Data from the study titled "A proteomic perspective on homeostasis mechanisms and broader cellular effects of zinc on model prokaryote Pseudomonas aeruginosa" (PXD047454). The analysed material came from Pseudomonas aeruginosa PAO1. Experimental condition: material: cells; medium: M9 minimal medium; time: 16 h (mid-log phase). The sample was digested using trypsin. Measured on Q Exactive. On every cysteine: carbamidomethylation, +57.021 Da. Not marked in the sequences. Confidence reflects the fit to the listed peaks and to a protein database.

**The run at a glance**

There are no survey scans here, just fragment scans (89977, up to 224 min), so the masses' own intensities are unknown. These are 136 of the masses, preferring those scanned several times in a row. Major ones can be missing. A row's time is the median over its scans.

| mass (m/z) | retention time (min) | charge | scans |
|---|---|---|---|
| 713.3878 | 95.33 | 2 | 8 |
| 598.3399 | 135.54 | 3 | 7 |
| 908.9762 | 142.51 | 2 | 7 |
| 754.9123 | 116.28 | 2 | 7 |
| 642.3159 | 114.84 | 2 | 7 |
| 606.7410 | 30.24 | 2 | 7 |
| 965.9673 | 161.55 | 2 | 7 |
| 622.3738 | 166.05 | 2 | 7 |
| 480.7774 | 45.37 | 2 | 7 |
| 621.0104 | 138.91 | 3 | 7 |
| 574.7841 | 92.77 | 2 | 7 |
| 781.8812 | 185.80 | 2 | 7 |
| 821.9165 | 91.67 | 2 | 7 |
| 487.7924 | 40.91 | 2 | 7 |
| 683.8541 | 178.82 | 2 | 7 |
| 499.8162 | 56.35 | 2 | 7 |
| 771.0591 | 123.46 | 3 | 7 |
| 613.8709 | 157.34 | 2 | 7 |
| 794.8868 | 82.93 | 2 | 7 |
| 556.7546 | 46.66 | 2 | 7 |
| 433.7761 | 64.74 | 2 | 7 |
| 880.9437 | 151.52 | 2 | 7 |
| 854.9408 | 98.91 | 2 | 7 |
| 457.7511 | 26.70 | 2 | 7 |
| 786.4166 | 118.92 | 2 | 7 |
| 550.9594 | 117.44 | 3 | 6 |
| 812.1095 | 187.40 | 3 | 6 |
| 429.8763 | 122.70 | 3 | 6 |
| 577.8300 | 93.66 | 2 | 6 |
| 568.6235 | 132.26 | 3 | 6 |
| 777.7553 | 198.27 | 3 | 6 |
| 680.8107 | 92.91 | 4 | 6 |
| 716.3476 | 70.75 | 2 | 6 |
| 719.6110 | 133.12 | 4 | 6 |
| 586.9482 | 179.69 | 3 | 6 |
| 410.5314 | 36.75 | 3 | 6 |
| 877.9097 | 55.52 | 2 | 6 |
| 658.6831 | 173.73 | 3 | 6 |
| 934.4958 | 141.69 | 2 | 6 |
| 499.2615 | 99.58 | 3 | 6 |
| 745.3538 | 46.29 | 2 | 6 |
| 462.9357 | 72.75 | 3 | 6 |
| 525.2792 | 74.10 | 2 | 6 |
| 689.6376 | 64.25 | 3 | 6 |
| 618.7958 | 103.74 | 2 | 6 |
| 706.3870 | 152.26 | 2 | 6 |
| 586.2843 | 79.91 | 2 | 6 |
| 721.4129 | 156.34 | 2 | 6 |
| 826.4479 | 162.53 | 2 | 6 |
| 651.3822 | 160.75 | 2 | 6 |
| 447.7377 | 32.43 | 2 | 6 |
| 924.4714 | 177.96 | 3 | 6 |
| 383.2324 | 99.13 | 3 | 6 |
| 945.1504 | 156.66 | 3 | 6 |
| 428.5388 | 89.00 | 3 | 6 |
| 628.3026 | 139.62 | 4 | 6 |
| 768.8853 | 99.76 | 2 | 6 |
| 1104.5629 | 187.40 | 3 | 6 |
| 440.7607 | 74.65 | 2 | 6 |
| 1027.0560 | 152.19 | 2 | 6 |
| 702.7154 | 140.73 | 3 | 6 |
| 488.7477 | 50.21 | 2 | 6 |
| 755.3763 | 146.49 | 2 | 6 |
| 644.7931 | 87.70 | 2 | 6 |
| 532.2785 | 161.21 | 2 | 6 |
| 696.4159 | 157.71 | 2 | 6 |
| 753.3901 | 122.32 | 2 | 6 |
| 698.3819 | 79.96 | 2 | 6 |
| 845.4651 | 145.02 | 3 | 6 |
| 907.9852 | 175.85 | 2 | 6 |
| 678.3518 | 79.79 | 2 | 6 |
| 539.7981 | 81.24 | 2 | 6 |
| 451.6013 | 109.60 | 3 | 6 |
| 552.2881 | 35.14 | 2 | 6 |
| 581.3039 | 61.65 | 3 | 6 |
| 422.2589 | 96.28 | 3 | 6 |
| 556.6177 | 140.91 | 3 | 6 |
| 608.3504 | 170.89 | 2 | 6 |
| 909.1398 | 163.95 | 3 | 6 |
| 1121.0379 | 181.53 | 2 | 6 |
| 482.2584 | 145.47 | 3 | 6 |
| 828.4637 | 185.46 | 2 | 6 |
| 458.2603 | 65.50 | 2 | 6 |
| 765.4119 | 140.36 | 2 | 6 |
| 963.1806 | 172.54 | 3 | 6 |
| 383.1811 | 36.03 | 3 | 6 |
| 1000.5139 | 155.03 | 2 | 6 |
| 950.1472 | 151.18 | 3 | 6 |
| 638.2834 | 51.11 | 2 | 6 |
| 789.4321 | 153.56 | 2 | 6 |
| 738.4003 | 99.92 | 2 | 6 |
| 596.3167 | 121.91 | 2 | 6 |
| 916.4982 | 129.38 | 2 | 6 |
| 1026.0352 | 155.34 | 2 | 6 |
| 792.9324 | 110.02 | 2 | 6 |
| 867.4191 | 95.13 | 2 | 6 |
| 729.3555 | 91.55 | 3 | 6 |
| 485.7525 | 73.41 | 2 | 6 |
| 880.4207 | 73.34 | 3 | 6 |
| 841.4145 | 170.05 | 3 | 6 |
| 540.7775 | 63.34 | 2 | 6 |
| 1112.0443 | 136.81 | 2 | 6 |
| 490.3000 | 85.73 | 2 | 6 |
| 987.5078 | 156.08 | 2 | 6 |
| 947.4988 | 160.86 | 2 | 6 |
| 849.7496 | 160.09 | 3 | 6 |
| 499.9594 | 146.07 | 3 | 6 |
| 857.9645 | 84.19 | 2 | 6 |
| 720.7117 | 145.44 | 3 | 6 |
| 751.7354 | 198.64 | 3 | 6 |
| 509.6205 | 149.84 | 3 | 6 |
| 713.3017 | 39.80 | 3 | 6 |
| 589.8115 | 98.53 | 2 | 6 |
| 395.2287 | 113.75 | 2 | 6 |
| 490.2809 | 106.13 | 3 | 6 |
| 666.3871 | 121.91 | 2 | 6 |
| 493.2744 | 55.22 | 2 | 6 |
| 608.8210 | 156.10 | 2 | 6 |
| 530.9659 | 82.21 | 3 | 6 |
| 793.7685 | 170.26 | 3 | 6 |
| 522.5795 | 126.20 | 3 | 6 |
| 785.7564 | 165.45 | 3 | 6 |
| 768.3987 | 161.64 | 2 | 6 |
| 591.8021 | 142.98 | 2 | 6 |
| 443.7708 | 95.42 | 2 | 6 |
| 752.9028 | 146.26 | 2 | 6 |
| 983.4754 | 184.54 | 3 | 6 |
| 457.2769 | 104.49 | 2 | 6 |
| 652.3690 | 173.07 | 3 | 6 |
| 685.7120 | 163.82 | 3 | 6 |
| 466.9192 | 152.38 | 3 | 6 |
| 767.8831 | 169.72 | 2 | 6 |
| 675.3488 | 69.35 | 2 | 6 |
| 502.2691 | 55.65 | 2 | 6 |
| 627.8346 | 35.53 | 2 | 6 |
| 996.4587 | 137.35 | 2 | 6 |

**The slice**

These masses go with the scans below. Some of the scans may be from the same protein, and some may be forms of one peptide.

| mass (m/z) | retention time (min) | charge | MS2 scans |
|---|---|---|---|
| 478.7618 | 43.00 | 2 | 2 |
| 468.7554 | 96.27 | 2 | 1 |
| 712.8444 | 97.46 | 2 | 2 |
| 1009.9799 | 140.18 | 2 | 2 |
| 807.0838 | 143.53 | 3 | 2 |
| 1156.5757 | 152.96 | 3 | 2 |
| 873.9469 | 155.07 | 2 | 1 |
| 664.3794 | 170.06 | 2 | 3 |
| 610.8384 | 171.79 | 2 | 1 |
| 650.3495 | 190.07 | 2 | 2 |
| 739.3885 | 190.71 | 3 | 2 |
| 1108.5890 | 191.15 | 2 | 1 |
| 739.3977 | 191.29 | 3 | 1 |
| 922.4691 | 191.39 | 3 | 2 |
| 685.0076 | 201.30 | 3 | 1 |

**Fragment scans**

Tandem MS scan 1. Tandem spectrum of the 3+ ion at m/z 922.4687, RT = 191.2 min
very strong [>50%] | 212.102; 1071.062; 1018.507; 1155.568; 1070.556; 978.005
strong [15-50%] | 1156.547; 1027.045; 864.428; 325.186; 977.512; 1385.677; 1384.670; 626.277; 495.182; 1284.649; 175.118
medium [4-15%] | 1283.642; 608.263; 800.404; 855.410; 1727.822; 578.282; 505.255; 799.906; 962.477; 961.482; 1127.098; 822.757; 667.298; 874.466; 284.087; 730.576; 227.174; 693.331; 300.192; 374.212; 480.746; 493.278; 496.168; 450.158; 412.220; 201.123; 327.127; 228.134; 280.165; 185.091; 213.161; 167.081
Ion assignments: y1 +R (175.118) | y3 +AQ (374.212) | y4 +M (505.255) | y7 +QQI (874.466) | y8 +S (961.482) | y9 +G (1018.507) | y10 +H (1155.568) | y10^2+ (578.282) | y11 +Q (1283.642) | y12 +T (1384.670) | y14^2+ +TL (799.906) | y15 +E (1727.822) | y15^2+ (864.428) | y17^2+ +IL (977.512) | y18^2+ +V (1027.045) | y19^2+ +S (1070.556) | y20^2+ +L (1127.098) | b6 (626.277) | y15-H2O^2+ (855.410) | b3-H2O (284.087) | b5-H2O (495.182) | b5-NH3 (496.168) | b6-H2O (608.263) | internal LS (201.123) | internal PN (212.102) | internal VI (213.161) | internal IL (227.174) | internal NL (228.134) | internal LSV (300.192) | internal PNL (325.186) | internal DPN (327.127) | internal PNLS (412.220) | y14^2+ isotope (800.404) | y8 isotope (962.477) | y19^2+ isotope (1071.062) | y11 isotope (1284.649) | y12 isotope (1385.677)
Peptide: EGDPNLSVILETLTQHGSQQIMAQR
Posterior probability: 99%
From: Glutathione synthetase (gshB, Q9I697)

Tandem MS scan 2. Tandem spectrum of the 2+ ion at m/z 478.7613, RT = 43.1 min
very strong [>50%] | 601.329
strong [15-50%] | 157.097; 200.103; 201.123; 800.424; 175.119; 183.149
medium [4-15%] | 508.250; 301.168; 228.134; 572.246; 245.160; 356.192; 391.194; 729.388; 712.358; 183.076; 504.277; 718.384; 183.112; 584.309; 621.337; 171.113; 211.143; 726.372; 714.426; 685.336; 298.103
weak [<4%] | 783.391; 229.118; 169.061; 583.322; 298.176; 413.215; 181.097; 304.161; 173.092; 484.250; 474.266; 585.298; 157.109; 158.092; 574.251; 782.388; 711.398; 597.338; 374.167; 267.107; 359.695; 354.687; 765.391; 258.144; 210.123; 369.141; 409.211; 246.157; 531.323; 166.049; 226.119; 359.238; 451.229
Ion assignments: y1 +R (175.119) | y2 +E (304.161) | y3 +S (391.194) | y4 +L (504.277) | y5 +P (601.329) | y5^2+ (301.168) | y6 +Q (729.388) | y7 +A (800.424) | b2 +GV (157.097) | b3 +A (228.134) | b4 +Q (356.192) | y1-H2O (157.109) | y1-NH3 (158.092) | y3-NH3 (374.167) | y5-H2O (583.322) | y5-NH3 (584.309) | y6-NH3 (712.358) | y7-NH3 (783.391) | b3-H2O (210.123) | internal VA (171.113) | internal LS-H2O (183.112) | internal PL-CO (183.149) | internal AQ (200.103) | internal LS (201.123) | internal PL (211.143) | internal QP (226.119) | internal PLS (298.176)
Peptide: GVAQPLSER
Posterior probability: 99%
From: Glutathione synthetase (gshB, Q9I697)
Probably co-isolated: DLELAHEK, 2+, precursor 477.75. Ions: b2 (229.118) | y3 (413.215) | y4 (484.250) | y5 (597.338) | y6 (726.372)

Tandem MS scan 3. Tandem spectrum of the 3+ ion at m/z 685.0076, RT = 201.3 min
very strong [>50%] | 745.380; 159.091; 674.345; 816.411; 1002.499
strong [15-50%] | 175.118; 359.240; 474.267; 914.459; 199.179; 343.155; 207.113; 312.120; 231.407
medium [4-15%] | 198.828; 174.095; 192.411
Ion assignments: y1 +R (175.118) | y3 +LA (359.240) | y4 +D (474.267) | y6 +AE (674.345) | y7 +A (745.380) | y8 +A (816.411) | y9 +W (1002.499) | imm(W) (159.091)
Peptide: GTSTFDGLSLAWAAAEDLAR at M+1
Posterior probability: 90%
From: DNA mismatch repair protein MutS (mutS, Q9HY08)

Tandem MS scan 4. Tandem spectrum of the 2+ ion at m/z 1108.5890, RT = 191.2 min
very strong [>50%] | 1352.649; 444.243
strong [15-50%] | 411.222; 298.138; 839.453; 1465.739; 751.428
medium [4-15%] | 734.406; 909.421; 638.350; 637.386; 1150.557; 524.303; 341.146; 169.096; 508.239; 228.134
Ion assignments: y4 (444.243) | y8 (839.453) | y12 (1352.649) | y13 +I (1465.739) | b2 +LN (228.134) | b6 (638.350) | b7 +L (751.428) | b5-NH3 (508.239) | b7-NH3 (734.406) | internal PA (169.096) | internal PAE (298.138) | internal PAEL (411.222) | internal PAELL (524.303) | internal PAELLI (637.386)
Peptide: LNPAELLIPDDWPQGLPAEK
Posterior probability: 90%
From: DNA mismatch repair protein MutS (mutS, Q9HY08)

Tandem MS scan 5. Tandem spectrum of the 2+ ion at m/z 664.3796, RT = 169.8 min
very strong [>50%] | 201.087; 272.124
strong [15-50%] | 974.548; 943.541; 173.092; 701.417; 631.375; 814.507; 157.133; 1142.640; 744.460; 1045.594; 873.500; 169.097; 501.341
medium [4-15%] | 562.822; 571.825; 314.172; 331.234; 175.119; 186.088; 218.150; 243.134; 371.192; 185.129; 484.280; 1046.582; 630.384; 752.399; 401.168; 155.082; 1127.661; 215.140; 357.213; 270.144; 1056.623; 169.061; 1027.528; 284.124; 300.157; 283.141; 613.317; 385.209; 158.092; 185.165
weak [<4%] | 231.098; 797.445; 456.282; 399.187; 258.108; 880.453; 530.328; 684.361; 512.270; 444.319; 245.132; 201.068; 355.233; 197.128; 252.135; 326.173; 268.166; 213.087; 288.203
Ion assignments: y2 +AK (218.150) | y3 +L (331.234) | y4 +L (444.319) | y5 +G (501.341) | y6 +E (630.384) | y7 +A (701.417) | y8 +I (814.507) | y9 +E (943.541) | y10 +I (1056.623) | y11 +A (1127.661) | b2 +AE (201.087) | b3 +A (272.124) | b4 +I (385.209) | a2 (173.092) | a4 (357.213) | internal AI-CO (157.133) | internal AI (185.129) | internal IE-CO (215.140) | internal IE (243.134) | internal AEG (258.108) | internal EGL (300.157) | internal EAI (314.172) | internal GLLA (355.233) | internal IAEG (371.192)
Peptide: AEAIEIAEGLLAK
Posterior probability: 99%
From: Probable ATP-binding component of ABC transporter (PA5152, Q9HU32)
Probably co-isolated: ANPATEITELLR, 2+, precursor 664.36. Ions: y1 (175.119) | b2 (186.088) | b3 (283.141) | y2 (288.203) | y4 (530.328) | y5 (631.375) | y6 (744.460) | y7 (873.500) | y8 (974.548) | y9 (1045.594) | y10 (1142.640)

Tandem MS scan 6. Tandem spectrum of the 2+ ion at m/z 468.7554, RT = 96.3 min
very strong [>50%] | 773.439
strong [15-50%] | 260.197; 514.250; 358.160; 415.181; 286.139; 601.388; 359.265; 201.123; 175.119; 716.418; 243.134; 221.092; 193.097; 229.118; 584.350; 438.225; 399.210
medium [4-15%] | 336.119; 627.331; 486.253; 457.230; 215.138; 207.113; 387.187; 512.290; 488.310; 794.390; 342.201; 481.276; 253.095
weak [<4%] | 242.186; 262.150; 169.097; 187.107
Ion assignments: y2 +LK (260.197) | y3 +V (359.265) | y4 +E (488.310) | y5 +L (601.388) | y6 +D (716.418) | y7 +G (773.439) | b2 +YG (221.092) | b3 +D (336.119) | y2-H2O (242.186) | a2 (193.097) | internal DL-CO (201.123) | internal LE-CO (215.138) | internal DL (229.118) | internal LE (243.134) | internal GDL (286.139) | internal LEV (342.201) | internal DLE (358.160) | internal GDLE (415.181) | internal DLEV (457.230)
Peptide: YGDLEVLK
Posterior probability: 99%
From: Probable ATP-binding component of ABC transporter (PA5152, Q9HU32)

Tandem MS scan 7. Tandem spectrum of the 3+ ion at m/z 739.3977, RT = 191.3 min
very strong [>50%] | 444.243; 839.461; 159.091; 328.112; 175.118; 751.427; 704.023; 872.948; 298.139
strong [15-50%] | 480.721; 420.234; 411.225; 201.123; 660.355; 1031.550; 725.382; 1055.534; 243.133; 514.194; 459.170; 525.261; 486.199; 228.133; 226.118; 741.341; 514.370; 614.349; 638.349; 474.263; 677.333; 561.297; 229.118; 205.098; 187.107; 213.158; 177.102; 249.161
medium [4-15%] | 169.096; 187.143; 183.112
The same neutral mass as scan 4, in a different charge state and at about the same time. The peaks in common include scan 4's b2, b6, b7, y4 and y8.
Ion assignments: y4 (444.243) | y6 +GL (614.349) | y8 +PQ (839.461) | y8^2+ (420.234) | b2 +LN (228.133) | b5 +PAE (525.261) | b6 +L (638.349) | b7 +L (751.427) | y7-NH3 (725.382) | y8-H2O^2+ (411.225) | internal PAE (298.139) | internal PDD (328.112) | internal PDDW (514.194) | imm(W) (159.091)
Peptide: LNPAELLIPDDWPQGLPAEK
Posterior probability: 90%
From: DNA mismatch repair protein MutS (mutS, Q9HY08)

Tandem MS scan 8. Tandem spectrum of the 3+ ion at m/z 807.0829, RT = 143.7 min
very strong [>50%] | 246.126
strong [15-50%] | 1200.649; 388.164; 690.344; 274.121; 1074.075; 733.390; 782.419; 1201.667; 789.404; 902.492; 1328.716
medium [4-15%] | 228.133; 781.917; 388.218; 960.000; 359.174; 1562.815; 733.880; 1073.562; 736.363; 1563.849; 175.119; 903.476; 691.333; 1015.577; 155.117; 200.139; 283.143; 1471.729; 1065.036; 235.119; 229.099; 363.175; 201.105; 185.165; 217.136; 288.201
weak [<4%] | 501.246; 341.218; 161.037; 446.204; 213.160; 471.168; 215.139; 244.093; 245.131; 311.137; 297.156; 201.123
Ion assignments: y1 +R (175.119) | y2 +L (288.201) | y6 (690.344) | y7 +V (789.404) | y8 +L (902.492) | y9 +I (1015.577) | y11 +GQ (1200.649) | y12 +Q (1328.716) | y13^2+ +H (733.390) | y14 +P (1562.815) | y14^2+ (781.917) | y17^2+ +LEN (960.000) | y19^2+ +NL (1073.562) | b2 +CI (274.121) | b3 +N (388.164) | b4 +L (501.246) | a2 (246.126) | internal LV-CO (185.165) | internal IN-CO (200.139) | internal LV (213.160) | internal IN (228.133) | internal PH (235.119) | internal EN (244.093) | internal INL (341.218) | internal PHQ (363.175) | y14^2+ isotope (782.419)
Peptide: CINLLENPHQGQILVSGEELR
Posterior probability: 99%
From: Probable ATP-binding component of ABC transporter (PA5152, Q9HU32)

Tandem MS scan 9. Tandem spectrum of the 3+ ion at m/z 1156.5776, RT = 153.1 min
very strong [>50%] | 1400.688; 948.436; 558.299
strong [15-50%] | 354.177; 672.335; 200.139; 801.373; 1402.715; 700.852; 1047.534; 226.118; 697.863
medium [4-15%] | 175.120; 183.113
Ion assignments: y1 +R (175.120) | y5 (558.299) | y6 +N (672.335) | y7 +E (801.373) | y8 +F (948.436) | y9 +V (1047.534) | y12 +PQQ (1400.688) | y12^2+ (700.852) | a2 (200.139) | internal PQ (226.118) | internal PQQ (354.177)
Peptide: QVSSEVVFLHQGLVEEQGTPQQVFENPQSAR
Posterior probability: 60%
From: Probable ATP-binding component of ABC transporter (PA5152, Q9HU32), if the peptide is right

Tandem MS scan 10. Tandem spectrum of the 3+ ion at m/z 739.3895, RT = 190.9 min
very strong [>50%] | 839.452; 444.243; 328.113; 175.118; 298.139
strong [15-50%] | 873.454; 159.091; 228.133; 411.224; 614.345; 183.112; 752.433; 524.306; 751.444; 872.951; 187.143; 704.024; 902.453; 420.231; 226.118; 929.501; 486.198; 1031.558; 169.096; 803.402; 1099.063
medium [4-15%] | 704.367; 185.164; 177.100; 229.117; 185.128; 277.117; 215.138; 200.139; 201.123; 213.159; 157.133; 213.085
Same neutral mass as scan 4, in a different charge state and at about the same time. The peaks in common include scan 4's b2, b7, y4 and y8.
Ion assignments: y4 (444.243) | y6 +GL (614.345) | y8 +PQ (839.452) | y8^2+ (420.231) | b2 +LN (228.133) | b7 (751.444) | y8-H2O^2+ (411.224) | y16-NH3^2+ (902.453) | a2 (200.139) | internal PAE (298.139) | internal PDD (328.113) | internal PAELL (524.306) | imm(W) (159.091)
Peptide: LNPAELLIPDDWPQGLPAEK
Posterior probability: 90%
From: DNA mismatch repair protein MutS (mutS, Q9HY08)

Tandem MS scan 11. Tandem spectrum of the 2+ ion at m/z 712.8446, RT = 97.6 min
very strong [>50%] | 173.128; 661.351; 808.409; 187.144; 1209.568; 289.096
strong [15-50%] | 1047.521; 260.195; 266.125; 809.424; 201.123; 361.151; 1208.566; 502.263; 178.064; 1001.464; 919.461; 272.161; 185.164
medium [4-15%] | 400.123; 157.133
Ion assignments: y2 +LK (260.195) | y6 (661.351) | y7 +F (808.409) | b2 +SL (201.123) | b3 +C (361.151) | y8-NH3 (919.461) | y9-NH3 (1047.521) | a2 (173.128) | internal CQ (289.096)
Peptide: SLCQQFGTQDLK
Posterior probability: 90%
From: DNA mismatch repair protein MutS (mutS, Q9HY08)

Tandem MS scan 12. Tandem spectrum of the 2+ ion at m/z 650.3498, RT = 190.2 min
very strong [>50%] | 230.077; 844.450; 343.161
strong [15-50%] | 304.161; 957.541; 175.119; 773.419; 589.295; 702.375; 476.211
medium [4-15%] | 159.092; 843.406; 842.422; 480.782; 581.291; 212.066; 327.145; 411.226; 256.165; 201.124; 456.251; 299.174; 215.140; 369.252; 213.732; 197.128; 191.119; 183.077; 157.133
Ion assignments: y1 +R (175.119) | y2 +E (304.161) | y4 +GD (476.211) | y5 +L (589.295) | y6 +I (702.375) | y7 +A (773.419) | y8 +A (844.450) | y9 +L (957.541) | b2 +DN (230.077) | b3 +L (343.161) | b4 +L (456.251) | b2-H2O (212.066) | b6-NH3 (581.291) | internal LAA (256.165) | internal LLAA (369.252)
Peptide: DNLLAAILGDER
Posterior probability: 99%
From: DNA mismatch repair protein MutS (mutS, Q9HY08)

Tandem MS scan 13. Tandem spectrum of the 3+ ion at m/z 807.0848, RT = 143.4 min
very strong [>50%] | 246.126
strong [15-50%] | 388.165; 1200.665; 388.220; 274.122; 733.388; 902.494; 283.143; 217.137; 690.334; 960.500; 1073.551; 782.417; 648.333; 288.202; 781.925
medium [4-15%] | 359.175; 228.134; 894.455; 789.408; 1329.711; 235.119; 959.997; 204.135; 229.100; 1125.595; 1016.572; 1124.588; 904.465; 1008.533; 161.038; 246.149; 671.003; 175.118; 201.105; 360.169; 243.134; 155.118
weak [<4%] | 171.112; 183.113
The same precursor as scan 8 and at about the same time. Shared peaks include scan 8's y6, y7, y8, y11, y13^2+, y14^2+, y17^2+ and y19^2+.
Ion assignments: y1 +R (175.118) | y2 +L (288.202) | y6 (690.334) | y7 +V (789.408) | y8 +L (902.494) | y11 +GQI (1200.665) | y13^2+ +HQ (733.388) | y14^2+ +P (781.925) | y17^2+ +LEN (959.997) | y19^2+ +NL (1073.551) | b2 +CI (274.122) | b3 +N (388.165) | y16-H2O^2+ (894.455) | a2 (246.126) | a3 (360.169) | internal IN (228.134) | internal PH (235.119) | internal LE (243.134) | y17^2+ isotope (960.500)
Peptide: CINLLENPHQGQILVSGEELR
Posterior probability: 99%
From: Probable ATP-binding component of ABC transporter (PA5152, Q9HU32)

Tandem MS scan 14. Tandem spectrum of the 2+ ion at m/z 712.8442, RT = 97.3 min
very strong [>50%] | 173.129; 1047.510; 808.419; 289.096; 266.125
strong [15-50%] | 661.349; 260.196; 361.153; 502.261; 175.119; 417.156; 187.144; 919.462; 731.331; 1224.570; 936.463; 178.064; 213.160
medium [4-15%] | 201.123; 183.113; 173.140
The same precursor as scan 11 and at about the same time. The peaks in common include scan 11's b2, b3, y2, y6 and y7.
Ion assignments: y2 +LK (260.196) | y6 (661.349) | y7 +F (808.419) | y10 +CQQ (1224.570) | b2 +SL (201.123) | b3 +C (361.153) | y9-NH3 (1047.510) | b2-H2O (183.113) | a2 (173.129) | internal CQ (289.096) | internal CQQ (417.156)
Peptide: SLCQQFGTQDLK
Posterior probability: 99%
From: DNA mismatch repair protein MutS (mutS, Q9HY08)

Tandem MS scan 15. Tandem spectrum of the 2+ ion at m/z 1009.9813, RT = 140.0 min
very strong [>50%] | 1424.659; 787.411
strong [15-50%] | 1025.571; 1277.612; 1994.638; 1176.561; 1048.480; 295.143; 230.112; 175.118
Ion assignments: y1 +R (175.118) | y7 (787.411) | y9 +CT (1048.480) | y12 +FTQ (1424.659) | b2 +FF (295.143) | internal TQ (230.112)
Peptide: FFATQFTQCTPPTMVSR
Posterior probability: 90%
From: Glutathione synthetase (gshB, Q9I697)

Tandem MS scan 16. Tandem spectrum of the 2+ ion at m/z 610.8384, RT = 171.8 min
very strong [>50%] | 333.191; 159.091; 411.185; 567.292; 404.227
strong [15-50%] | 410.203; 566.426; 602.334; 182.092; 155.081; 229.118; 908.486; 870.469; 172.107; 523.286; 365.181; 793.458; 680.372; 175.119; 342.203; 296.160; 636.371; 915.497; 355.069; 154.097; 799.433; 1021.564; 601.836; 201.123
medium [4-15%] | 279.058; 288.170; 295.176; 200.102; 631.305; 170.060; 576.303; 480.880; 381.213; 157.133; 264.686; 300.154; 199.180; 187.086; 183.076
Ion assignments: y2 +WK (333.191) | y3 +A (404.227) | y4 +Y (567.292) | y5 +L (680.372) | y6 +L (793.458) | y7 +D (908.486) | y8 +L (1021.564) | b2 +QA (200.102) | b2-H2O (182.092) | b2-NH3 (183.076) | b3-H2O (295.176) | b3-NH3 (296.160) | b4-H2O (410.203) | b4-NH3 (411.185) | b5-H2O (523.286) | b6-H2O (636.371) | b7-H2O (799.433) | b8-H2O (870.469) | a2 (172.107) | precursor-H2O^2+ (601.836) | internal LD-CO (201.123) | internal LD (229.118) | internal ALD (300.154) | internal LDL (342.203) | imm(W) (159.091)
Peptide: QALDLLYAWK
Posterior probability: 99%
From: DNA mismatch repair protein MutS (mutS, Q9HY08)

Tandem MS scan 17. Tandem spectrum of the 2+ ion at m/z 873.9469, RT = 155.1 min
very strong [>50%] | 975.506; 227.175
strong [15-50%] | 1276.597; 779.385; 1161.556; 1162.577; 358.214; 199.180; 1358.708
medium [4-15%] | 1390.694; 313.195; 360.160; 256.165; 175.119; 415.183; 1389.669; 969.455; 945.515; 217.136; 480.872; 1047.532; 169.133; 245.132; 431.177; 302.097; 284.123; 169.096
Ion assignments: y1 +R (175.119) | y6 (779.385) | y8 +PV (975.506) | y10 +GE (1161.556) | y11 +D (1276.597) | y12 +I (1389.669) | b2 +IL (227.175) | b3 +M (358.214) | a2 (199.180) | internal LM-CO (217.136) | internal LM (245.132) | internal GEP (284.123) | internal DGE (302.097) | internal MID (360.160) | internal IDGE (415.183)
Peptide: ILMIDGEPVPYCLAR
Posterior probability: 99%
From: Glutathione synthetase (gshB, Q9I697)

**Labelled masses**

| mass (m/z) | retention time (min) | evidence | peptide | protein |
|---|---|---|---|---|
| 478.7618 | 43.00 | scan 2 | GVAQPLSER | gshB |
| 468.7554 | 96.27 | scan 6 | YGDLEVLK | Probable ATP-binding component of ABC transporter (Q9HU32) |
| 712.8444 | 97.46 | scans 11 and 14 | SLCQQFGTQDLK | mutS |
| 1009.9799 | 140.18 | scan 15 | FFATQFTQCTPPTMVSR | gshB |
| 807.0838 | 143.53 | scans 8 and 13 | CINLLENPHQGQILVSGEELR | Probable ATP-binding component of ABC transporter (Q9HU32) |
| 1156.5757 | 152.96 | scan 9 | QVSSEVVFLHQGLVEEQGTPQQVFENPQSAR (uncertain) | Probable ATP-binding component of ABC transporter (Q9HU32), if the peptide is right |
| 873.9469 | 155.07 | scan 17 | ILMIDGEPVPYCLAR | gshB |
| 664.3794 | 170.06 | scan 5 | AEAIEIAEGLLAK | Probable ATP-binding component of ABC transporter (Q9HU32) |
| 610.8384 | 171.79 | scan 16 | QALDLLYAWK | mutS |
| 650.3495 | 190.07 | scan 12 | DNLLAAILGDER | mutS |
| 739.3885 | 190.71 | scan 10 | LNPAELLIPDDWPQGLPAEK | mutS |
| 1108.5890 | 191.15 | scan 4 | LNPAELLIPDDWPQGLPAEK | mutS |
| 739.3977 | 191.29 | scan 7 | LNPAELLIPDDWPQGLPAEK | mutS |
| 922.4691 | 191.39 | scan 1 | EGDPNLSVILETLTQHGSQQIMAQR | gshB |
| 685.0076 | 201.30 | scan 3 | GTSTFDGLSLAWAAAEDLAR at M+1 | mutS |

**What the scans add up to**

- Scans 1, 2, 15 and 17: 4 peptides of Glutathione synthetase (gshB, Q9I697). These scans cover residues 127-143, 176-200, 212-226 and 243-251 of its 317 residues.
- Scans 3, 4, 7, 10, 11, 12, 14 and 16: 5 peptides of DNA mismatch repair protein MutS (mutS, Q9HY08). These scans cover residues 127-138, 170-189, 209-220, 697-716 and 843-852 of its 855 residues.
- Scans 5, 6, 8 and 13: 3 peptides of Probable ATP-binding component of ABC transporter (PA5152, Q9HU32). These scans cover residues 17-24, 52-72 and 128-140 of its 257 residues. Scan 9 may belong here too.